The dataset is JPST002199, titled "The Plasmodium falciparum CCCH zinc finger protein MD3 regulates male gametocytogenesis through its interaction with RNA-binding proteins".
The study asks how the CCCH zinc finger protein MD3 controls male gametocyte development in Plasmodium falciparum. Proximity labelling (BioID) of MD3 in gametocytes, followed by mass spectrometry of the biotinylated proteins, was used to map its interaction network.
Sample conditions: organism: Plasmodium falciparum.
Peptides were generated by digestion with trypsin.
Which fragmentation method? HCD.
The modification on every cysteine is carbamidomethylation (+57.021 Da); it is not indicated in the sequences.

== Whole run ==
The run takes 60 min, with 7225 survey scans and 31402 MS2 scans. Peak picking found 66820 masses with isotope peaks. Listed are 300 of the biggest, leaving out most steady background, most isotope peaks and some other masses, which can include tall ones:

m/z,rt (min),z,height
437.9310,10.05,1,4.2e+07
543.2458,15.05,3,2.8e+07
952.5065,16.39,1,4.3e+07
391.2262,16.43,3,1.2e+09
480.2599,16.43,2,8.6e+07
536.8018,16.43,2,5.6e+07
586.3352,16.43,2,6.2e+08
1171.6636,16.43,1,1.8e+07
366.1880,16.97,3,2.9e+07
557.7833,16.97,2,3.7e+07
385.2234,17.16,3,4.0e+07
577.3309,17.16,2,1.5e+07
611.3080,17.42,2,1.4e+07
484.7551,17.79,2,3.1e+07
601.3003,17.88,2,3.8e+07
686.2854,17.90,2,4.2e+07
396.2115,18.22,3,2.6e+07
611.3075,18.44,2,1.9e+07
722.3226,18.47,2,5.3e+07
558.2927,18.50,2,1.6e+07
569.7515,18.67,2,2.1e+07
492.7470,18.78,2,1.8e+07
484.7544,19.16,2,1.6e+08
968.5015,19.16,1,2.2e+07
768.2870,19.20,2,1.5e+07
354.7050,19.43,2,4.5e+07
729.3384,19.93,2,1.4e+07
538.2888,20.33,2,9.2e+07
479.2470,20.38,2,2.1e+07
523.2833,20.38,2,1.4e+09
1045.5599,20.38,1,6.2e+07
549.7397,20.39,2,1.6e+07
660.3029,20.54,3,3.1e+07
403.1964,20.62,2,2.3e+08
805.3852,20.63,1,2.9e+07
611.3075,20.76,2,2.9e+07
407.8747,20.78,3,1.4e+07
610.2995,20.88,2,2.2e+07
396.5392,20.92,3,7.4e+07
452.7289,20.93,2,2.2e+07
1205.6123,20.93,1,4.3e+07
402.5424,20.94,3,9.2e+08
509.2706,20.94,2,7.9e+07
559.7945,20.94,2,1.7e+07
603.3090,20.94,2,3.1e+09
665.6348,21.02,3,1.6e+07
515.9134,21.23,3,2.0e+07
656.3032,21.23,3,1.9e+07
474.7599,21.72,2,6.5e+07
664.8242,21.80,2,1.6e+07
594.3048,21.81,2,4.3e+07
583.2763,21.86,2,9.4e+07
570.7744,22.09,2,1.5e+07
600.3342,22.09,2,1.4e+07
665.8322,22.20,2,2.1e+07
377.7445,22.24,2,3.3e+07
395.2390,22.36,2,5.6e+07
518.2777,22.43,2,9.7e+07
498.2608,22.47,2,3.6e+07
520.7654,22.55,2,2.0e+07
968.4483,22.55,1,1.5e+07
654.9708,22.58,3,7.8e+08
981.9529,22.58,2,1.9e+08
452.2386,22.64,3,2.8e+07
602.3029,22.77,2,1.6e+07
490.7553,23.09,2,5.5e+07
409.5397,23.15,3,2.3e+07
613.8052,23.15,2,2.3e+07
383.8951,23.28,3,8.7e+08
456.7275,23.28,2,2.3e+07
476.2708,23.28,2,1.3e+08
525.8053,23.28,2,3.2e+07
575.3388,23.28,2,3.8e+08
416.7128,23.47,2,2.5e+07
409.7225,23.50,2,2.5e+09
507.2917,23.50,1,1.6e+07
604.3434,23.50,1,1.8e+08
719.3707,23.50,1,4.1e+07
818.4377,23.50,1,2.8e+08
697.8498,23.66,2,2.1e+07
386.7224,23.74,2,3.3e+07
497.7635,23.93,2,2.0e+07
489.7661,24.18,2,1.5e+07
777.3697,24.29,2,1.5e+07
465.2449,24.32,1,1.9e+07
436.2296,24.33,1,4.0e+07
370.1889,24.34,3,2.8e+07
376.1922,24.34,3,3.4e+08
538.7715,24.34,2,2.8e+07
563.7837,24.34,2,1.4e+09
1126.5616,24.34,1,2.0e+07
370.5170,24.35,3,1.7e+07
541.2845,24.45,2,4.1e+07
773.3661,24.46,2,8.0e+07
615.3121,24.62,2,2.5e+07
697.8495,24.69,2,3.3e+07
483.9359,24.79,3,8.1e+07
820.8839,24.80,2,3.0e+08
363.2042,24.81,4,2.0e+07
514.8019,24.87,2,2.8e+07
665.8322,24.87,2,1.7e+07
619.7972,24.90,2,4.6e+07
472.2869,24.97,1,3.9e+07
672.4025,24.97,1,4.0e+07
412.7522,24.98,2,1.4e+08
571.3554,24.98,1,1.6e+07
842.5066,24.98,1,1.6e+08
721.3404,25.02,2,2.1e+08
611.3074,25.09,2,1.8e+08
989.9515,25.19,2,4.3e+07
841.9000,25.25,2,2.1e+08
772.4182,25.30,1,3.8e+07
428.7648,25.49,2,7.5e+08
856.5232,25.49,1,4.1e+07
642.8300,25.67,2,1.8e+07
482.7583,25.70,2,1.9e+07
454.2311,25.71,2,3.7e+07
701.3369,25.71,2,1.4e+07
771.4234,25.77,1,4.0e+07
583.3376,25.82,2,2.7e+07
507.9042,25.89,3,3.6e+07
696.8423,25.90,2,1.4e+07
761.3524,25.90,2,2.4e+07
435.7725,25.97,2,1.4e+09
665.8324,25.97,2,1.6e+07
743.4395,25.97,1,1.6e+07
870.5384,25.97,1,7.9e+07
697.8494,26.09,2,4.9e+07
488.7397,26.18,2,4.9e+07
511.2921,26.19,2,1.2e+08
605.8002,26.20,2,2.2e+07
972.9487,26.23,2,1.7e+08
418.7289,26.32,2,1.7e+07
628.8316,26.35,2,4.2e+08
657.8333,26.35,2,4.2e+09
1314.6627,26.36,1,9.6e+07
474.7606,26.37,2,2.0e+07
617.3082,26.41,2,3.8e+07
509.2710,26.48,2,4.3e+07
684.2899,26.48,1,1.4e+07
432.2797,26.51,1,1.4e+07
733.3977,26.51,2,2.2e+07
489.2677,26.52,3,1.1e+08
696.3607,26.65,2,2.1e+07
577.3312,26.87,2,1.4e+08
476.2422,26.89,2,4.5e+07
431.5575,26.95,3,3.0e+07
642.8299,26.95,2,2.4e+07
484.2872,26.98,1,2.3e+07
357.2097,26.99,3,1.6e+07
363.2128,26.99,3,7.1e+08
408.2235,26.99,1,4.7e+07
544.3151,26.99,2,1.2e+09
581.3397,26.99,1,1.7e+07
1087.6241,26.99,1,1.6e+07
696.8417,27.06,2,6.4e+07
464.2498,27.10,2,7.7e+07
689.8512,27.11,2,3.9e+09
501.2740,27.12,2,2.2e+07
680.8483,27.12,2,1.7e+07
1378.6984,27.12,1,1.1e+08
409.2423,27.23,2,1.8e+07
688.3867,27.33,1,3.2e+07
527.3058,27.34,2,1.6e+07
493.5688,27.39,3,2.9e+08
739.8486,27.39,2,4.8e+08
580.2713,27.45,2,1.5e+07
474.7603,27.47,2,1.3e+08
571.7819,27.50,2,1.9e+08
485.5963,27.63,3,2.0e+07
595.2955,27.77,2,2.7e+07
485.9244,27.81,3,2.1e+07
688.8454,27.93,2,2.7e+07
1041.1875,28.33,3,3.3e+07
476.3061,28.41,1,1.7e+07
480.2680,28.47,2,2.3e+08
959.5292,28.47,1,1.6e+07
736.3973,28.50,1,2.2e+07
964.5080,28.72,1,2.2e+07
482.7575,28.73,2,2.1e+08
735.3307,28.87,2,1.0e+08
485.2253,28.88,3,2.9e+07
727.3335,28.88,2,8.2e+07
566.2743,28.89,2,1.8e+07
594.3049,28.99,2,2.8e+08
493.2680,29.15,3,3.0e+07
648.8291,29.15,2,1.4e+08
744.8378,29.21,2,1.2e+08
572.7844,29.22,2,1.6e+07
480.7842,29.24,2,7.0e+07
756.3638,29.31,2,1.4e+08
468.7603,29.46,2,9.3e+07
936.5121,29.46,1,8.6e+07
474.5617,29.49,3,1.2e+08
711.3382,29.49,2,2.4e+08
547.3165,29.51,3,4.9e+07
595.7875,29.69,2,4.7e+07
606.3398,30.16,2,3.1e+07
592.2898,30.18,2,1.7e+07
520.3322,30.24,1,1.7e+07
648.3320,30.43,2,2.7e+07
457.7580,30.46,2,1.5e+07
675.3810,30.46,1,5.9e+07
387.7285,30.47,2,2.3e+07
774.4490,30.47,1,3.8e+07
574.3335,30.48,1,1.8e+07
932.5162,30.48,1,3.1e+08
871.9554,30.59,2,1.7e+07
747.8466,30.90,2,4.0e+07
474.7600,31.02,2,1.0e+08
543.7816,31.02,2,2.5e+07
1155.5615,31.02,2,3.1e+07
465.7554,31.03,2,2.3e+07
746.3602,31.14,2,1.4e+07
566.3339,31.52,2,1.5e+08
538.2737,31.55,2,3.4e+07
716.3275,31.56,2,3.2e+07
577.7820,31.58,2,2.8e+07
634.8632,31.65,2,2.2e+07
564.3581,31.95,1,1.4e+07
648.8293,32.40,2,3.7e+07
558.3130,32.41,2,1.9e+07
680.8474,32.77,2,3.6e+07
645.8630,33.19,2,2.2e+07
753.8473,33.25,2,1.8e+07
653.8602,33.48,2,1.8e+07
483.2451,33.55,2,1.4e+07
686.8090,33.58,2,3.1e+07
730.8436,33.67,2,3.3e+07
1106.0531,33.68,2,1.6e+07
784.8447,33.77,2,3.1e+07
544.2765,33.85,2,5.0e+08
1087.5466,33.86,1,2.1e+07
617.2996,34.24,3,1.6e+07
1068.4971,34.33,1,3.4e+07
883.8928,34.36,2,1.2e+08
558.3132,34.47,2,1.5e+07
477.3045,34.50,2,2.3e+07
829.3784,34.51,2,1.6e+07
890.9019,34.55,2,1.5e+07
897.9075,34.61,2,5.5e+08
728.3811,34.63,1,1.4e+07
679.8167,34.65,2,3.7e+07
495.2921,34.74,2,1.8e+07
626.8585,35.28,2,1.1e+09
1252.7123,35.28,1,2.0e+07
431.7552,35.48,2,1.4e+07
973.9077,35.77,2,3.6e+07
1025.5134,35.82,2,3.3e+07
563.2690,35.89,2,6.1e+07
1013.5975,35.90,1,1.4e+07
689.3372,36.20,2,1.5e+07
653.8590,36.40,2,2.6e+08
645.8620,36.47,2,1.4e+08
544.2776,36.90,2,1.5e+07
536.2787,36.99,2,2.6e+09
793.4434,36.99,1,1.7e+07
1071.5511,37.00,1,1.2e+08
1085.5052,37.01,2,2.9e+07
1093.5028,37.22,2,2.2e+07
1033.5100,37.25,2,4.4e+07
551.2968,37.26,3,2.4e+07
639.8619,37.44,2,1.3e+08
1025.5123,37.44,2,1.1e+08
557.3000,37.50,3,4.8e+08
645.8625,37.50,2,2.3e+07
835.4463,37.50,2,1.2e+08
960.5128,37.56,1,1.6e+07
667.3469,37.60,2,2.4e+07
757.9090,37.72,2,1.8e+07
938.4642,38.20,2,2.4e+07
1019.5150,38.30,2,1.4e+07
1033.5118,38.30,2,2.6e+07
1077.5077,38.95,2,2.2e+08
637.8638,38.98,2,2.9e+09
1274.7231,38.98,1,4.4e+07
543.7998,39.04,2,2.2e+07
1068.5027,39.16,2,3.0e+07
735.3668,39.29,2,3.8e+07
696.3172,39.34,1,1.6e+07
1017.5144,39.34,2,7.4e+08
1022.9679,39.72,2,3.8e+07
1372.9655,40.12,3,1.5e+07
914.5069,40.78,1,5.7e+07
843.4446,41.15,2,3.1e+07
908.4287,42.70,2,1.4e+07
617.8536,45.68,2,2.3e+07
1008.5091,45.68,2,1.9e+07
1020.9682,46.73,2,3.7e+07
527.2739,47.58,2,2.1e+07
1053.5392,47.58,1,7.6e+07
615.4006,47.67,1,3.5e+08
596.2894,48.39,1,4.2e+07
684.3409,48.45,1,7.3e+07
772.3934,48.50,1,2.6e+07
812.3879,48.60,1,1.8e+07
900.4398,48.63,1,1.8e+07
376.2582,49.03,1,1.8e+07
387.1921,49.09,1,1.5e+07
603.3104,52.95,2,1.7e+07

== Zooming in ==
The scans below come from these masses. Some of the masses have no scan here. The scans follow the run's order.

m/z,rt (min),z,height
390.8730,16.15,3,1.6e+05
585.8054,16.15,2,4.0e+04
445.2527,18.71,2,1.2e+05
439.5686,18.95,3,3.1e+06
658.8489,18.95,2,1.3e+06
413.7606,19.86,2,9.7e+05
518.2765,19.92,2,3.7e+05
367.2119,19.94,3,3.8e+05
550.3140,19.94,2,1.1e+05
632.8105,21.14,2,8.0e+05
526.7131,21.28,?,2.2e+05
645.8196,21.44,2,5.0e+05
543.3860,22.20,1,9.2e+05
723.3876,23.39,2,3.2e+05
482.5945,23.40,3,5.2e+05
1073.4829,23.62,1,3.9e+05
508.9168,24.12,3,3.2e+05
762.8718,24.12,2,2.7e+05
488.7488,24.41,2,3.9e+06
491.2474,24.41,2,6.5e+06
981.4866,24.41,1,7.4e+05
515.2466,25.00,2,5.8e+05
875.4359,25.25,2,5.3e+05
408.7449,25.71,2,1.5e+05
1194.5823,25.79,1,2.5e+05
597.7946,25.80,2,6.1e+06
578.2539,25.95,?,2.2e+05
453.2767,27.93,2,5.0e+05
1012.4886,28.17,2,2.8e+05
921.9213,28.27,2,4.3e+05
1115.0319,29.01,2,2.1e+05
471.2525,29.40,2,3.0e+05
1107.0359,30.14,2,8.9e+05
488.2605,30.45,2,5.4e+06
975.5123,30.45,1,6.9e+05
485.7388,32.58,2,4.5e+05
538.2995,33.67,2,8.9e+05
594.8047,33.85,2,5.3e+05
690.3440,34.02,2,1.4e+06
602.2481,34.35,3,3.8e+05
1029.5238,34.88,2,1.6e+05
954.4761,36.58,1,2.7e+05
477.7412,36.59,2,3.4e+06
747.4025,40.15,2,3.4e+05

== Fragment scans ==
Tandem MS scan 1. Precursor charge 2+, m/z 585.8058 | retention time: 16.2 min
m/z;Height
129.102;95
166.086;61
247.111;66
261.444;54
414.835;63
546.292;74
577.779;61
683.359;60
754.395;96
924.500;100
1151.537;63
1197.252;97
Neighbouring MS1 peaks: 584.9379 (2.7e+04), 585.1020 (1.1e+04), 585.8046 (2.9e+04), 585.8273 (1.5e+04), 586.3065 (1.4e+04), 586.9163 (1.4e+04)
Interpreted peaks: 683.359 is y6, 754.395 is y7 +A, 924.500 is y9 +VA, 247.111 is b2 +VM(ox)
Peptide: VM(ox)VAAHGNSLR
Confidence in the match: highly likely, 90%
Next best: none in contention

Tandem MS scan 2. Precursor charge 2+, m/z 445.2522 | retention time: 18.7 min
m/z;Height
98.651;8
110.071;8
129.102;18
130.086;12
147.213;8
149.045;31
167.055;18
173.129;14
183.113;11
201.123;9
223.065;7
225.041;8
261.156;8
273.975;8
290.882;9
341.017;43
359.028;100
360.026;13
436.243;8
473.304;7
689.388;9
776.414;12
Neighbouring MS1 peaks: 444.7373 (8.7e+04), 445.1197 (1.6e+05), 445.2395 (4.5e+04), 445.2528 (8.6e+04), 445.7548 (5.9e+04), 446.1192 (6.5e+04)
Interpreted peaks: 261.156 is y2 +NK, 473.304 is y4 +VI, 689.388 is y6 +SE, 776.414 is y7 +S, 201.123 is b2 +LS, 129.102 is y1-H2O, 130.086 is y1-NH3, 183.113 is b2-H2O, 173.129 is a2, 436.243 is precursor-H2O++
Peptide: LSSEVINK
Confidence in the match: highly likely, 90%
Next best: none in contention

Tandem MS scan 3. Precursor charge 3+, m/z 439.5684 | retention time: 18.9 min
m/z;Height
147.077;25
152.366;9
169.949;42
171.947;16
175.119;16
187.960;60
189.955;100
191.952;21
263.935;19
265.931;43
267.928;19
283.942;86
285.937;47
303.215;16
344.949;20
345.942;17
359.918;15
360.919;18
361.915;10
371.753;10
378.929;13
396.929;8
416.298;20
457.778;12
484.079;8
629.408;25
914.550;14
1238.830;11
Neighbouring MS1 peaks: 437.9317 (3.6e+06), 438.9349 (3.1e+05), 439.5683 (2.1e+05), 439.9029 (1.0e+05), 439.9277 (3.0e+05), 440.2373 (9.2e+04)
Interpreted peaks: 175.119 is y1 +R, 303.215 is y2 +K, 416.298 is y3 +I, 629.408 is y5 +NV, 371.753 is y6++ +I, 914.550 is y8 +GD, 457.778 is y8++, 147.077 is a2
Peptide: SSNNGDINVIKR
Confidence in the match: almost certain, 99%
Next best: none in contention

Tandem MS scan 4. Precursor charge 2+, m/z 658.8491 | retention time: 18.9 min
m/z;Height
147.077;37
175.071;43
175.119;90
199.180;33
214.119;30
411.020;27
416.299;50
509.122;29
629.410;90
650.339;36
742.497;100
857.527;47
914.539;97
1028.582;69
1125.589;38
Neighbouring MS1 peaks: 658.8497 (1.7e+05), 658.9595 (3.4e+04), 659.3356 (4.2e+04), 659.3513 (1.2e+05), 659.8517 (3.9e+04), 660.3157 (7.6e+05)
Same neutral mass as scan 3, at another charge and at about the same time. Recurring here: scan 3's y1, y3, y5 and y8.
Interpreted peaks: 175.119 is y1 +R, 416.299 is y3 +IK, 629.410 is y5 +NV, 742.497 is y6 +I, 857.527 is y7 +D, 914.539 is y8 +G, 1028.582 is y9 +N, 175.071 is b2 +SS, 1125.589 is y10-NH3, 147.077 is a2, 650.339 is precursor-NH3++, 214.119 is internal NV
Peptide: SSNNGDINVIKR
Confidence in the match: almost certain, 99%
Next best: none in contention

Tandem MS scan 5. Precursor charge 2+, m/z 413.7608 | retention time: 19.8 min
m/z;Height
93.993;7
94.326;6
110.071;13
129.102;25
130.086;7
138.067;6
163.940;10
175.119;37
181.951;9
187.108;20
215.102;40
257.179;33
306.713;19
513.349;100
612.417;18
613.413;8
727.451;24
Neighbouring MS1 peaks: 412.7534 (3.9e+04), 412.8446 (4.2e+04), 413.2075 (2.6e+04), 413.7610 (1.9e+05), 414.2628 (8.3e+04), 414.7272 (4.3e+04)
Interpreted peaks: 175.119 is y1 +R, 513.349 is y4 +PLK, 257.179 is y4++, 612.417 is y5 +V, 306.713 is y5++, 727.451 is y6 +D, 215.102 is b2 +VD, 187.108 is a2
Peptide: VDVPLKR
Confidence in the match: almost certain, 98%
Next best: none in contention

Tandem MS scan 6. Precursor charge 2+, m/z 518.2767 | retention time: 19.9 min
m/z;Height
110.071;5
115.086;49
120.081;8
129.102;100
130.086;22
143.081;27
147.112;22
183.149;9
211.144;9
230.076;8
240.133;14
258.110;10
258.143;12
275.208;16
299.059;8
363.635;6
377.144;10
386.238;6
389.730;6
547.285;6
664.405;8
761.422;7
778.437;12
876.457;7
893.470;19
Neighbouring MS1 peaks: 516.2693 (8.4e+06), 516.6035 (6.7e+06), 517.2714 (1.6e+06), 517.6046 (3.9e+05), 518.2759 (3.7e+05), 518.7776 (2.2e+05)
Interpreted peaks: 147.112 is y1 +K, 275.208 is y2 +K, 664.405 is y5 +FLE, 778.437 is y6 +N, 389.730 is y6++, 893.470 is y7 +D, 143.081 is b2 +AA, 258.110 is b3 +D, 129.102 is y1-H2O, 130.086 is y1-NH3, 386.238 is y3-H2O, 761.422 is y6-NH3, 876.457 is y7-NH3, 115.086 is a2, 230.076 is internal DN, 240.133 is internal EK-H2O, 258.143 is internal EK, 377.144 is internal DNF, 120.081 is F immonium
Peptide: AADNFLEKK
Confidence in the match: almost certain, 99%
Next best: none in contention

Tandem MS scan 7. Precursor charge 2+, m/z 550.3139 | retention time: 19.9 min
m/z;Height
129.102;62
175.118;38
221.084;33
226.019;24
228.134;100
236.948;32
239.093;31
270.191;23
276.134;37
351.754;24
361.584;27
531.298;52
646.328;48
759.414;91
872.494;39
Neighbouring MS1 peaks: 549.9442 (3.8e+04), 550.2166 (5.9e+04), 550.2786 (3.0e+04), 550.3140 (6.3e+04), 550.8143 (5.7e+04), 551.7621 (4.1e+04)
Interpreted peaks: 175.118 is y1 +R, 531.298 is y4 +NNK, 646.328 is y5 +D, 759.414 is y6 +I, 872.494 is y7 +I, 228.134 is b2 +IN
Peptide: INIIDNNKR
Confidence in the match: almost certain, 99%
Next best: none in contention

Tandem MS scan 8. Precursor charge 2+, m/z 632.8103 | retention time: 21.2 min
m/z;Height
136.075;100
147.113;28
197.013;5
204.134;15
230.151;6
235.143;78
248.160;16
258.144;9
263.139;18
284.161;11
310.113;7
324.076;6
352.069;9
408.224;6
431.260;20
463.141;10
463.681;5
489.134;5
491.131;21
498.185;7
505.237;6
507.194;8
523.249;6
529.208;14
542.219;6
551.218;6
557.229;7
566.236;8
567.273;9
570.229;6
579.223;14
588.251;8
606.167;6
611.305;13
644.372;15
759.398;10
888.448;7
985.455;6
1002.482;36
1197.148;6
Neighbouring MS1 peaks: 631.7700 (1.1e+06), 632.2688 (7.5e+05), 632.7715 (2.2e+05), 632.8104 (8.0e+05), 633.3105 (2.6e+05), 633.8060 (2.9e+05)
Interpreted peaks: 147.113 is y1 +K, 431.260 is y4 +GNL, 644.372 is y6 +NV, 759.398 is y7 +D, 888.448 is y8 +E, 1002.482 is y9 +N, 263.139 is b2 +YV, 985.455 is y9-NH3, 235.143 is a2, 136.075 is Y immonium
Peptide: YVNEDNVGNLK
Confidence in the match: almost certain, 99%
Next best: none in contention

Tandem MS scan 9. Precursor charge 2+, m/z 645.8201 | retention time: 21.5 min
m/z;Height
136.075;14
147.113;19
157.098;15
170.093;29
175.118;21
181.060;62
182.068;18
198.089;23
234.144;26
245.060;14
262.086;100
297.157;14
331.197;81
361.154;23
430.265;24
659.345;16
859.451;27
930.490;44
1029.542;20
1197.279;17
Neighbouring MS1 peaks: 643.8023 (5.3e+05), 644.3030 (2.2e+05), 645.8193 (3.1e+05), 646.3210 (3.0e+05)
Interpreted peaks: 147.113 is y1 +K, 234.144 is y2 +S, 331.197 is y3 +P, 430.265 is y4 +V, 859.451 is y8, 930.490 is y9 +A, 262.086 is b2 +NM(ox), 361.154 is b3 +V, 198.089 is b2-CH4SO, 245.060 is b2-NH3, 297.157 is b3-CH4SO
Peptide: NM(ox)VASINDVPSK
Confidence in the match: almost certain, 99%
Next best: none in contention

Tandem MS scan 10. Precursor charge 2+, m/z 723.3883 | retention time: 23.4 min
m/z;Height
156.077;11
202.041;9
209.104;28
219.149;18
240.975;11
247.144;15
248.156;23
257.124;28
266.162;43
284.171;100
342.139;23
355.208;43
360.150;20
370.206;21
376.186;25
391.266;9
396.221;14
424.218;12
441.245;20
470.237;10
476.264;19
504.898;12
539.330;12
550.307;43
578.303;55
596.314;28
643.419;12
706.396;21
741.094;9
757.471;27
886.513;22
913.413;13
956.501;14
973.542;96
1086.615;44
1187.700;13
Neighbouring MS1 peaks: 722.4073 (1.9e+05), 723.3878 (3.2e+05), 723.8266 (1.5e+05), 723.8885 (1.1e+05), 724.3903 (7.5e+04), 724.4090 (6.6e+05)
Interpreted peaks: 643.419 is y5, 757.471 is y6 +N, 886.513 is y7 +E, 973.542 is y8 +S, 1086.615 is y9 +L, 360.150 is b4, 956.501 is y8-NH3, 342.139 is b4-H2O
Peptide: SGNTLSENLNLRK
Confidence in the match: highly likely, 90%
Next best: none in contention

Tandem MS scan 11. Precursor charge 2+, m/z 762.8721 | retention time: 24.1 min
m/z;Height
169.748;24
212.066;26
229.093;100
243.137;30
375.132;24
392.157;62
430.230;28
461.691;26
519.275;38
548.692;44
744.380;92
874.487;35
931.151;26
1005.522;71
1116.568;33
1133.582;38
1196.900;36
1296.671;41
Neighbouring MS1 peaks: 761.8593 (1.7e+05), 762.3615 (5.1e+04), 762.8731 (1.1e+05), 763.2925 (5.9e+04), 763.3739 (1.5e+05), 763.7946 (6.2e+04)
Interpreted peaks: 519.275 is y4, 874.487 is y7 +IIE, 1005.522 is y8 +M, 1133.582 is y9 +Q, 1296.671 is y10 +Y, 229.093 is b2 +NN, 392.157 is b3 +Y, 744.380 is y6-NH3, 1116.568 is y9-NH3, 212.066 is b2-NH3, 375.132 is b3-NH3
Peptide: NNYQMIIEDEKK
Confidence in the match: highly likely, 90%
Next best: none in contention

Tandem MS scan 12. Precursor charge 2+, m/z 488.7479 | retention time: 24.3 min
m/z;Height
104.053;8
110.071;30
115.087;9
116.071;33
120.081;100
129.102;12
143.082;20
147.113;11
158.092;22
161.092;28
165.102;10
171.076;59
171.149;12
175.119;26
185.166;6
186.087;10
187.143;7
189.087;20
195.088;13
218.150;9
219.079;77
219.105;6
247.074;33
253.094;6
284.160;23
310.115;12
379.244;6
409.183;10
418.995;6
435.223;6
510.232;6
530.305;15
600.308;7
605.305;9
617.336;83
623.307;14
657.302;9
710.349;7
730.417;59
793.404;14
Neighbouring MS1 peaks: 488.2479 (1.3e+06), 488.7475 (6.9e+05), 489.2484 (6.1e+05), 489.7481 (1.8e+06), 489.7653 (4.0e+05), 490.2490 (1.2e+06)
Interpreted peaks: 175.119 is y1 +R, 530.305 is y4 +NQI, 617.336 is y5 +S, 730.417 is y6 +L, 247.074 is b2 +DM, 158.092 is y1-NH3, 600.308 is y5-NH3, 219.079 is a2, 104.053 is M immonium
Peptide: DMLSNQIR
Confidence in the match: almost certain, 99%
Next best: none in contention

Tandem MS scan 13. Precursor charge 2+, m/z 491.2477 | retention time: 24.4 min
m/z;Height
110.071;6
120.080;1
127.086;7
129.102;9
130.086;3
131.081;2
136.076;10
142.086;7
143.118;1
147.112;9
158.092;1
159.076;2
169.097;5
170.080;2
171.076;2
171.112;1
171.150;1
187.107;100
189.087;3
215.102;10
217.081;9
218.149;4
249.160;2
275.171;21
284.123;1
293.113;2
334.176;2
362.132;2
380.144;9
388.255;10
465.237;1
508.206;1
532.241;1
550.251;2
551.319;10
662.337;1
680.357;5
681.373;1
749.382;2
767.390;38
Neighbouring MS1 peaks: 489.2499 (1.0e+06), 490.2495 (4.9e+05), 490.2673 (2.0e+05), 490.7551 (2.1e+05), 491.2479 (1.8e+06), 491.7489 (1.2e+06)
Interpreted peaks: 147.112 is y1 +K, 218.149 is y2 +A, 275.171 is y3 +G, 388.255 is y4 +I, 551.319 is y5 +Y, 680.357 is y6 +E, 767.390 is y7 +S, 215.102 is b2 +DV, 129.102 is y1-H2O, 130.086 is y1-NH3, 749.382 is y7-H2O, 284.123 is b3-H2O, 187.107 is a2, 143.118 is internal IG-CO, 171.112 is internal IG, 189.087 is internal SE-CO, 217.081 is internal SE, 293.113 is internal EY, 334.176 is internal YIG, 362.132 is internal SEY-H2O, 380.144 is internal SEY, 136.076 is Y immonium
Peptide: DVSEYIGAK
Confidence in the match: almost certain, 99%
Next best: none in contention

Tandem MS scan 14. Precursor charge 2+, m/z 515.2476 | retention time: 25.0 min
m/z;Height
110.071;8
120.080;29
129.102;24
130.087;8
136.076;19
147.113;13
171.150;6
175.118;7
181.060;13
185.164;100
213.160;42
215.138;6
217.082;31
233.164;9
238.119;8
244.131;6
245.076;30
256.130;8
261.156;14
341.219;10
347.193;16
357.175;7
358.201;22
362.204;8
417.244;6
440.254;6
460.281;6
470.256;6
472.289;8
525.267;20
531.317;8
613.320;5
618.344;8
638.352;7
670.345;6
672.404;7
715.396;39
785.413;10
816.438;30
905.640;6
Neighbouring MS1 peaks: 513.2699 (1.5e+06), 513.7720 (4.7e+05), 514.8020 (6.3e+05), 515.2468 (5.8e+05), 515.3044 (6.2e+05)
Interpreted peaks: 147.113 is y1 +K, 261.156 is y2 +N, 362.204 is y3 +T, 525.267 is y4 +Y, 638.352 is y5 +L, 785.413 is y6 +F, 245.076 is b2 +DE, 129.102 is y1-H2O, 130.087 is y1-NH3, 244.131 is y2-NH3, 217.082 is a2, 120.080 is F immonium, 136.076 is Y immonium
Peptide: DEFLYTNK
Confidence in the match: almost certain, 99%
Next best: none in contention
Probable co-eluting peptide: VITPSAIAEK, charge 2, m/z 514.80; its peaks: 213.160 is b2, 347.193 is y3, 531.317 is y5, 618.344 is y6, 715.396 is y7

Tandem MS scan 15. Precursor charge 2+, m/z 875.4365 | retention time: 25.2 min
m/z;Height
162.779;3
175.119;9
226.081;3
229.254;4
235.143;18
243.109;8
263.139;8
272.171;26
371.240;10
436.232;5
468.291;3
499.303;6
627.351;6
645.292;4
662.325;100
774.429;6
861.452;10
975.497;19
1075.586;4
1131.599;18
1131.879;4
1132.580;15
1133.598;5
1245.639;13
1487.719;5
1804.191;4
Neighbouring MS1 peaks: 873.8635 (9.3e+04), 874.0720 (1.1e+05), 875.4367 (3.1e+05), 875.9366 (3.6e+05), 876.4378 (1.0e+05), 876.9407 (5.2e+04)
Interpreted peaks: 175.119 is y1 +R, 272.171 is y2 +P, 371.240 is y3 +V, 499.303 is y4 +Q, 627.351 is y5 +Q, 774.429 is y6 +F, 861.452 is y7 +S, 975.497 is y8 +N, 1131.599 is y10 +GV, 1245.639 is y11 +N, 1487.719 is y13 +NQ, 263.139 is b2 +YV, 235.143 is a2, 243.109 is internal NQ
Peptide: YVNQNGVNSFQQVPR
Confidence in the match: almost certain, 99%
Next best: none in contention

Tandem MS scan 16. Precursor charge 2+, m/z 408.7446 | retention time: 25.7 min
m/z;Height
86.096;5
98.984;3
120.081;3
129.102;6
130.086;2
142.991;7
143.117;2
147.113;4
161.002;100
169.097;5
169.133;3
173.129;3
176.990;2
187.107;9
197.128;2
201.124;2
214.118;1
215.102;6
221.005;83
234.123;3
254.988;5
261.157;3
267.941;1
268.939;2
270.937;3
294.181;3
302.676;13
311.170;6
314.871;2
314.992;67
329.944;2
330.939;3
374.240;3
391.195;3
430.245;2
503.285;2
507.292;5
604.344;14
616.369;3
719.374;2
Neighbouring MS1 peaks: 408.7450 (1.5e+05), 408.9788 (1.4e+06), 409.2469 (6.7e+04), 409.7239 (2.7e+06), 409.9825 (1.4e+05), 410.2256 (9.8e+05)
Interpreted peaks: 147.113 is y1 +K, 261.157 is y2 +N, 374.240 is y3 +I, 503.285 is y4 +E, 616.369 is y5 +I, 201.124 is b2 +LS, 129.102 is y1-H2O, 130.086 is y1-NH3, 173.129 is a2, 86.096 is L/I immonium
Peptide: LSIEINK
Confidence in the match: less likely, 25%
Next best: LSLELGGK (less likely, 25%); VTLELGGK (less likely, 25%); other (less likely, 25%)
Another sequence also explains some of the peaks.

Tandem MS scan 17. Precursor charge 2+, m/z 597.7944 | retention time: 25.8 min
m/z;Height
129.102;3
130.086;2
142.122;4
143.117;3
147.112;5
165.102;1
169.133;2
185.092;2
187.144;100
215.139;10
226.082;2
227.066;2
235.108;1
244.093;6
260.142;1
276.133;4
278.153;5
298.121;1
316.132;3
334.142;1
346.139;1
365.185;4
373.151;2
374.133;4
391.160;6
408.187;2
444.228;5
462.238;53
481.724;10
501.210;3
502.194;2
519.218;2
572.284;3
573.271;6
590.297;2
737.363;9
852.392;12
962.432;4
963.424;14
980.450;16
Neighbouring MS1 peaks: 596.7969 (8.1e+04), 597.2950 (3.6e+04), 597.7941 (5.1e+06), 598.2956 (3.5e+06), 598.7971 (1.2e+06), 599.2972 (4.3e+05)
Interpreted peaks: 147.112 is y1 +K, 278.153 is y2 +M, 365.185 is y3 +S, 462.238 is y4 +P, 590.297 is y5 +Q, 737.363 is y6 +F, 852.392 is y7 +D, 980.450 is y8 +Q, 215.139 is b2 +TI, 129.102 is y1-H2O, 130.086 is y1-NH3, 260.142 is y2-H2O, 444.228 is y4-H2O, 572.284 is y5-H2O, 573.271 is y5-NH3, 962.432 is y8-H2O, 963.424 is y8-NH3, 481.724 is y8-H2O++, 187.144 is a2, 185.092 is internal PS, 244.093 is internal QD, 276.133 is internal FQ, 298.121 is internal PSM-H2O, 316.132 is internal PSM, 391.160 is internal QDF, 519.218 is internal QDFQ
Peptide: TIQDFQPSMK
Confidence in the match: almost certain, 99%
Next best: none in contention

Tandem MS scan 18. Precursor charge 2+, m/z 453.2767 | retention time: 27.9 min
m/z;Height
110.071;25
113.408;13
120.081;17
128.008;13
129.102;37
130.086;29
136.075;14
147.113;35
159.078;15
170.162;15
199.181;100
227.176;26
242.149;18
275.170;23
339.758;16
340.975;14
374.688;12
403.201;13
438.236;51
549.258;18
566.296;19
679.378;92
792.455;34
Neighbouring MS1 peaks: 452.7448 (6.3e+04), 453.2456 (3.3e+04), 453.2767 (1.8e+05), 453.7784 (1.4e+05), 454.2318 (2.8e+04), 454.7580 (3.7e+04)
Interpreted peaks: 147.113 is y1 +K, 275.170 is y3 +GA, 438.236 is y4 +Y, 566.296 is y5 +Q, 679.378 is y6 +L, 792.455 is y7 +L, 227.176 is b2 +LL, 129.102 is y1-H2O, 130.086 is y1-NH3, 199.181 is a2, 242.149 is internal LQ, 136.075 is Y immonium
Peptide: LLLQYGAK
Confidence in the match: almost certain, 99%
Next best: none in contention

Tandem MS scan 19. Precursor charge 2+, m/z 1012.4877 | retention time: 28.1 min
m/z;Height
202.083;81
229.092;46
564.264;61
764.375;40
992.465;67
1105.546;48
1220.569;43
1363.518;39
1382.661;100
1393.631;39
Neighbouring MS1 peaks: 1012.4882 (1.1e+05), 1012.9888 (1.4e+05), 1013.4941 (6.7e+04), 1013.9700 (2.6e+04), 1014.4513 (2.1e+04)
Interpreted peaks: 564.264 is y5, 764.375 is y7 +SI, 992.465 is y9 +NN, 1105.546 is y10 +I, 1382.661 is y12 +YN, 202.083 is b2 +SN, 229.092 is internal NN
Peptide: SNVNNIYNINNSINDSTK
Confidence in the match: highly likely, 90%
Next best: none in contention

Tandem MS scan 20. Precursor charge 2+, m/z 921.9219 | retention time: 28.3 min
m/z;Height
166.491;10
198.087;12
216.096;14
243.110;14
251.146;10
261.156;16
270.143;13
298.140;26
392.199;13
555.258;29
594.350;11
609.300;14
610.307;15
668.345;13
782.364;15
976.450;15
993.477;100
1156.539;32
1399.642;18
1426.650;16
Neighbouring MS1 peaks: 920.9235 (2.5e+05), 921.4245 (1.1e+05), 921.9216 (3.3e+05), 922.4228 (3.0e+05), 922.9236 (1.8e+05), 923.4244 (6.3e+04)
Interpreted peaks: 261.156 is y2 +NK, 392.199 is y3 +M, 555.258 is y4 +Y, 668.345 is y5 +L, 993.477 is y8 +PNN, 1156.539 is y9 +Y, 1399.642 is y11 +NE, 976.450 is y8-NH3, 298.140 is b3-H2O, 243.110 is internal QN
Peptide: DSIQNEYPNNLYMNK
Confidence in the match: almost certain, 99%
Next best: none in contention

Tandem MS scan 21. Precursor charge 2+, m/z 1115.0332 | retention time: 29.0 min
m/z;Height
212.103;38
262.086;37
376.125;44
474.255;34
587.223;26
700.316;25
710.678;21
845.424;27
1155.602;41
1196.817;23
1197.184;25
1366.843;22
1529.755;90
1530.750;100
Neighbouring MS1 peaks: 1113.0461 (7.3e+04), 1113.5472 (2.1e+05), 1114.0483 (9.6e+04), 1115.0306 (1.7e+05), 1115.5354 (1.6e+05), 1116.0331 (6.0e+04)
Interpreted peaks: 474.255 is y4, 845.424 is y8, 1155.602 is y11 +PNV, 1529.755 is y14 +PNY, 262.086 is b2 +M(ox)N, 376.125 is b3 +N, 587.223 is b5 +PN, 700.316 is b6 +I, 212.103 is internal NP, 1530.750 is y14 isotope
Peptide: M(ox)NNPNIPNYPNVNVSAPETK
Confidence in the match: highly likely, 90%
Next best: none in contention

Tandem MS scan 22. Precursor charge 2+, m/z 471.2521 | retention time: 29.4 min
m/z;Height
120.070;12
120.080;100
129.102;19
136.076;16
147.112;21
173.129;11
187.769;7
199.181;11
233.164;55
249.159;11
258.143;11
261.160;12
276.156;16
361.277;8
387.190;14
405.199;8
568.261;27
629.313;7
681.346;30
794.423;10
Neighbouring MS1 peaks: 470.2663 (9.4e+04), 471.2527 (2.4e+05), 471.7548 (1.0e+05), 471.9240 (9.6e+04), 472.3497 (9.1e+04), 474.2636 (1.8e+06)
Interpreted peaks: 147.112 is y1 +K, 276.156 is y2 +E, 405.199 is y3 +E, 568.261 is y4 +Y, 681.346 is y5 +I, 794.423 is y6 +L, 261.160 is b2 +FL, 129.102 is y1-H2O, 258.143 is y2-H2O, 387.190 is y3-H2O, 233.164 is a2, 120.080 is F immonium, 136.076 is Y immonium
Peptide: FLIYEEK
Confidence in the match: almost certain, 99%
Next best: none in contention

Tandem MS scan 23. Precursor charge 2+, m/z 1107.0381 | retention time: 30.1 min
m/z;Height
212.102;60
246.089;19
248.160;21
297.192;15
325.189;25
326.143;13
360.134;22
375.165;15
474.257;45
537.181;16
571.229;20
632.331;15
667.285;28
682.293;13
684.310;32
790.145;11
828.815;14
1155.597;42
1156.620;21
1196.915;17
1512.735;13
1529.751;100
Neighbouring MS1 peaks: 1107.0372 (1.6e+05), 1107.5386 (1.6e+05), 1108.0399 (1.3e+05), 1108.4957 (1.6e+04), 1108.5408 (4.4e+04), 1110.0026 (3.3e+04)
Compared with scan 21, the neutral mass is about 15.99 Da lighter. Recurring here: that scan's y4, y11 and y14. Moved by the same mass: that scan's b2 to 246.089, b3 to 360.134, b5 to 571.229, b6 to 684.310.
Interpreted peaks: 248.160 is y2 +TK, 474.257 is y4 +PE, 632.331 is y6 +SA, 1155.597 is y11, 1529.751 is y14 +PNY, 246.089 is b2 +MN, 360.134 is b3 +N, 571.229 is b5 +PN, 684.310 is b6 +I, 1512.735 is y14-NH3, 667.285 is b6-NH3, 212.102 is internal NP, 325.189 is internal PNI, 326.143 is internal NNP, 375.165 is internal PNY
Peptide: MNNPNIPNYPNVNVSAPETK
Confidence in the match: highly likely, 90%
Next best: none in contention

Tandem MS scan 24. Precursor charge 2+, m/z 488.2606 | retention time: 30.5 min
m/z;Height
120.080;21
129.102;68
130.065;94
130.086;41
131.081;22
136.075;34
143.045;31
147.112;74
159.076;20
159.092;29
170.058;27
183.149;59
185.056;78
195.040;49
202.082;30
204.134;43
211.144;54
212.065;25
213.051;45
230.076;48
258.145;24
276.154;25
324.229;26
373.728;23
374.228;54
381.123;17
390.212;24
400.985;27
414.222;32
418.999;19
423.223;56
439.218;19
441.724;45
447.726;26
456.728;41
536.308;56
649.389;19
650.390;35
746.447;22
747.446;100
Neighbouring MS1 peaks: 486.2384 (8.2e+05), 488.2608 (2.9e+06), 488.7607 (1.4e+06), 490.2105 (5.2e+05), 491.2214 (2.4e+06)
Interpreted peaks: 147.112 is y1 +K, 276.154 is y2 +E, 423.223 is y3 +F, 536.308 is y4 +I, 649.389 is y5 +L, 746.447 is y6 +P, 373.728 is y6++, 230.076 is b2 +DN, 129.102 is y1-H2O, 130.086 is y1-NH3, 258.145 is y2-H2O, 212.065 is b2-H2O, 213.051 is b2-NH3, 202.082 is a2, 324.229 is internal PLI, 120.080 is F immonium
Peptide: DNPLIFEK
Confidence in the match: almost certain, 99%
Next best: none in contention

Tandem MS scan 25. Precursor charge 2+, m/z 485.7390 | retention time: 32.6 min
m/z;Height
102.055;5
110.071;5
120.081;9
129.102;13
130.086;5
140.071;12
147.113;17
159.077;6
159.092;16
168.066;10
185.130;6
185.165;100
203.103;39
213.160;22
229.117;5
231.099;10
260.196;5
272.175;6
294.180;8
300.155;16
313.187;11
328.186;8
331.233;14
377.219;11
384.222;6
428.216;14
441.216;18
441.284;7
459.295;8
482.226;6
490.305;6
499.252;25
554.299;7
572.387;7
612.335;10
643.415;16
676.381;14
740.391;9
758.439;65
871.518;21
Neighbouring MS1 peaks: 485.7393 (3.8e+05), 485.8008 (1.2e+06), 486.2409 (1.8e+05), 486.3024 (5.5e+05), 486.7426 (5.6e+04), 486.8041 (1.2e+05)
Interpreted peaks: 147.113 is y1 +K, 294.180 is y2 +F, 441.216 is y3 +M(ox), 554.299 is y4 +I, 740.391 is y5 +W, 231.099 is b2 +TE, 129.102 is y1-H2O, 130.086 is y1-NH3, 377.219 is y3-CH4SO, 490.305 is y4-CH4SO, 676.381 is y5-CH4SO, 203.103 is a2, 102.055 is E immonium, 120.081 is F immonium, 159.092 is W immonium
Peptide: TEWIM(ox)FK
Confidence in the match: almost certain, 99%
Next best: none in contention

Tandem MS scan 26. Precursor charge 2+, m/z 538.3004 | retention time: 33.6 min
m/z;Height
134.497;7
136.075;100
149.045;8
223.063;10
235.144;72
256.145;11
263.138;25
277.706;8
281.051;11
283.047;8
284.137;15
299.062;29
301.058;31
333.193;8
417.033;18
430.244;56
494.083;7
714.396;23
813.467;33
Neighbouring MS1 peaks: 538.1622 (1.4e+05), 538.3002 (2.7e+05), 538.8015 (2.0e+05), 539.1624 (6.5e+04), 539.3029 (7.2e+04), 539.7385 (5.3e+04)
Interpreted peaks: 333.193 is y2 +WK, 430.244 is y3 +P, 714.396 is y6 +GNL, 813.467 is y7 +V, 263.138 is b2 +VY, 235.144 is a2, 256.145 is internal PW-CO, 284.137 is internal PW, 136.075 is Y immonium
Peptide: VYVGNLPWK
Confidence in the match: almost certain, 99%
Next best: none in contention

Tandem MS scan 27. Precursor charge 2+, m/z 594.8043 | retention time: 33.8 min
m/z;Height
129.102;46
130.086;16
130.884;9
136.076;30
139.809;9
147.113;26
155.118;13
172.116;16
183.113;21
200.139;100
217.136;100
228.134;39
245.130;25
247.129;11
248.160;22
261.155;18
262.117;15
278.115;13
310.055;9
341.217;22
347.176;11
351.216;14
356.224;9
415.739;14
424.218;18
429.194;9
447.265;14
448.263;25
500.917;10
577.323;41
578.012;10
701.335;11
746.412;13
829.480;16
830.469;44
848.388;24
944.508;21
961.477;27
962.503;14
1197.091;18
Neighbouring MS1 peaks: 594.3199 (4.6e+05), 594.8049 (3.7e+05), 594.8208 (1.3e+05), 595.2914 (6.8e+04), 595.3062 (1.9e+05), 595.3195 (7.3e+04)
Interpreted peaks: 147.113 is y1 +K, 261.155 is y2 +N, 424.218 is y3 +Y, 848.388 is y6 +FNY, 961.477 is y7 +L, 228.134 is b2 +NL, 341.217 is b3 +L, 129.102 is y1-H2O, 130.086 is y1-NH3, 200.139 is a2, 136.076 is Y immonium
Peptide: NLLFNYYNK
Confidence in the match: almost certain, 99%
Next best: none in contention

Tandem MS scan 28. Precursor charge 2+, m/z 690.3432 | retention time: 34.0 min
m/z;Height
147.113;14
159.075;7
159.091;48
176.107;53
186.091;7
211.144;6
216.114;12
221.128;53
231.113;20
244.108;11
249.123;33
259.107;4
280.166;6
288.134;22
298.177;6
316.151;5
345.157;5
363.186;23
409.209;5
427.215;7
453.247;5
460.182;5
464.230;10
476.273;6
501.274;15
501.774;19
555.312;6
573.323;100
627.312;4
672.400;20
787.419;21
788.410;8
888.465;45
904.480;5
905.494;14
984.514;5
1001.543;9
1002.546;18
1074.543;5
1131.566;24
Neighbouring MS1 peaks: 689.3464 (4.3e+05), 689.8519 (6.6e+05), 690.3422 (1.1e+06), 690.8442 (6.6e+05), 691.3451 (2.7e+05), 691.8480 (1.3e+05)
Interpreted peaks: 147.113 is y1 +K, 363.186 is y3 +SE, 476.273 is y4 +L, 573.323 is y5 +P, 787.419 is y7 +DV, 888.465 is y8 +T, 1074.543 is y9 +W, 1131.566 is y10 +G, 249.123 is b2 +FT, 555.312 is y5-H2O, 231.113 is b2-H2O, 288.134 is b3-H2O, 221.128 is a2, 159.075 is internal TG, 211.144 is internal PL, 216.114 is internal GW-CO, 244.108 is internal GW, 280.166 is internal PLS-H2O, 298.177 is internal PLS, 316.151 is internal TDV, 345.157 is internal TGW, 427.215 is internal PLSE, 460.182 is internal GWTD, 159.091 is W immonium
Peptide: FTGWTDVPLSEK
Confidence in the match: almost certain, 99%
Next best: none in contention

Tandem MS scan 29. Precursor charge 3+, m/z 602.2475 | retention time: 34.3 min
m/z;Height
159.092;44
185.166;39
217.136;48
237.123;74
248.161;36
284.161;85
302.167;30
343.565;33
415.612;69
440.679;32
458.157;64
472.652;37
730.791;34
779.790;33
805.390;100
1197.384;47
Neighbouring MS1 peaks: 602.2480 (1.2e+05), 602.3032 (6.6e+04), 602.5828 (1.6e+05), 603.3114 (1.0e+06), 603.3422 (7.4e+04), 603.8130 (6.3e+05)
Interpreted peaks: none made
Peptide: unassigned

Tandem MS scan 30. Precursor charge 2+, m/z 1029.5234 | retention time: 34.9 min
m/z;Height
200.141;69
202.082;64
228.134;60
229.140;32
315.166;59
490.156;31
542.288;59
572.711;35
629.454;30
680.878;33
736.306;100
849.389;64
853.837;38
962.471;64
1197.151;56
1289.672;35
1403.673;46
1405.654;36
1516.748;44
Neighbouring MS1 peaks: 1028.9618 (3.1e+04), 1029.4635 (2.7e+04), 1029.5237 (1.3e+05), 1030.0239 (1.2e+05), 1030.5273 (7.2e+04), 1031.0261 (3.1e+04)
Interpreted peaks: 736.306 is y6, 849.389 is y7 +L, 962.471 is y8 +I, 1403.673 is y12, 1516.748 is y13 +I, 228.134 is b2 +NI, 315.166 is b3 +S, 542.288 is b5 +NI, 200.141 is a2, 202.082 is internal SN
Peptide: NISNIINNNVILNNCSNK
Confidence in the match: highly likely, 90%
Next best: none in contention

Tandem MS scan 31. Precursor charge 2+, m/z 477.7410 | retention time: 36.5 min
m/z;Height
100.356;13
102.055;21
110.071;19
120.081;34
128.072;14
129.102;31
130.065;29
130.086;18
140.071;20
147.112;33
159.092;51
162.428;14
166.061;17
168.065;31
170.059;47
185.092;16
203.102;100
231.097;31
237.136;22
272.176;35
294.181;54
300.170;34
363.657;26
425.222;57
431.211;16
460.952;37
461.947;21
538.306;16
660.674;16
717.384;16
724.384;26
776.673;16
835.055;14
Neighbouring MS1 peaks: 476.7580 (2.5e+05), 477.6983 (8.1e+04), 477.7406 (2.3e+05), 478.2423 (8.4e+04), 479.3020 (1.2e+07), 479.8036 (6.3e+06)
Relative to scan 25, this peptide measures about 16.00 Da lighter. The peaks in common include scan 25's b2, y1 and y2. Shifted by that mass: that scan's y3 to 425.222, y4 to 538.306, y5 to 724.384.
Interpreted peaks: 147.112 is y1 +K, 294.181 is y2 +F, 425.222 is y3 +M, 538.306 is y4 +I, 724.384 is y5 +W, 231.097 is b2 +TE, 129.102 is y1-H2O, 130.086 is y1-NH3, 203.102 is a2, 272.176 is internal WI-CO, 300.170 is internal WI, 431.211 is internal WIM, 102.055 is E immonium, 120.081 is F immonium, 159.092 is W immonium
Peptide: TEWIMFK
Confidence in the match: almost certain, 99%
Next best: none in contention

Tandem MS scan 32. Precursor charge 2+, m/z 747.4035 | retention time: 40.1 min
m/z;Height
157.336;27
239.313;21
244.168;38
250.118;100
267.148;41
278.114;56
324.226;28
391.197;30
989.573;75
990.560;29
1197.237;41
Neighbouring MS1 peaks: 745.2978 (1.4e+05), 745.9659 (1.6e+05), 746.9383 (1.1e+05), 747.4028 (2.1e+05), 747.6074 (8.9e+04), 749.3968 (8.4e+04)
Interpreted peaks: 989.573 is y8, 278.114 is b2 +NY, 391.197 is b3 +I, 250.118 is a2, 324.226 is internal PLI
Peptide: NYINPLIYINEK
Confidence in the match: more likely than not, 80%
Next best: other (less likely, 20%)

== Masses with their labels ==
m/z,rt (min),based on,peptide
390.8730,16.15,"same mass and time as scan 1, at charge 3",VM(ox)VAAHGNSLR
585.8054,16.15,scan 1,VM(ox)VAAHGNSLR
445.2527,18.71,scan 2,LSSEVINK
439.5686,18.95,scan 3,SSNNGDINVIKR
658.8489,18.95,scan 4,SSNNGDINVIKR
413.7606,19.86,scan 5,VDVPLKR
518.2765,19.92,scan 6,AADNFLEKK
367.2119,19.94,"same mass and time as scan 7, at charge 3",INIIDNNKR
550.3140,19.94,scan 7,INIIDNNKR
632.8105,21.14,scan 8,YVNEDNVGNLK
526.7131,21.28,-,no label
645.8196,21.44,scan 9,NM(ox)VASINDVPSK
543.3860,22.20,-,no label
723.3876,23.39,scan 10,SGNTLSENLNLRK
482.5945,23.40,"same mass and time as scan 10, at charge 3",SGNTLSENLNLRK
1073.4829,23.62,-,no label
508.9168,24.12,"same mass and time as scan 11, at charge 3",NNYQMIIEDEKK
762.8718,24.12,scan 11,NNYQMIIEDEKK
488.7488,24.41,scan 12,DMLSNQIR
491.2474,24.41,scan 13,DVSEYIGAK
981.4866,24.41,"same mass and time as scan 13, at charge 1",DVSEYIGAK
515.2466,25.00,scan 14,DEFLYTNK
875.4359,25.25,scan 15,YVNQNGVNSFQQVPR
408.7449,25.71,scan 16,LSIEINK (only a guess)
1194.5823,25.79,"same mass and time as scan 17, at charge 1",TIQDFQPSMK
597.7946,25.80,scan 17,TIQDFQPSMK
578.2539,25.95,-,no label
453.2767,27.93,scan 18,LLLQYGAK
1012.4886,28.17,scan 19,SNVNNIYNINNSINDSTK
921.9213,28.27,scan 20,DSIQNEYPNNLYMNK
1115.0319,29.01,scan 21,M(ox)NNPNIPNYPNVNVSAPETK
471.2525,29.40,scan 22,FLIYEEK
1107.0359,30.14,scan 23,MNNPNIPNYPNVNVSAPETK
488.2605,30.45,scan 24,DNPLIFEK
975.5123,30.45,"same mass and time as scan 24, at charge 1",DNPLIFEK
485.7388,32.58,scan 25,TEWIM(ox)FK
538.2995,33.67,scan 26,VYVGNLPWK
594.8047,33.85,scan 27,NLLFNYYNK
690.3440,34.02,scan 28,FTGWTDVPLSEK
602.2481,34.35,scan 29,no label
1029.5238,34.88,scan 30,NISNIINNNVILNNCSNK
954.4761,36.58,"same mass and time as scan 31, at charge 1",TEWIMFK
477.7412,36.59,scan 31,TEWIMFK
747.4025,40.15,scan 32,NYINPLIYINEK (uncertain)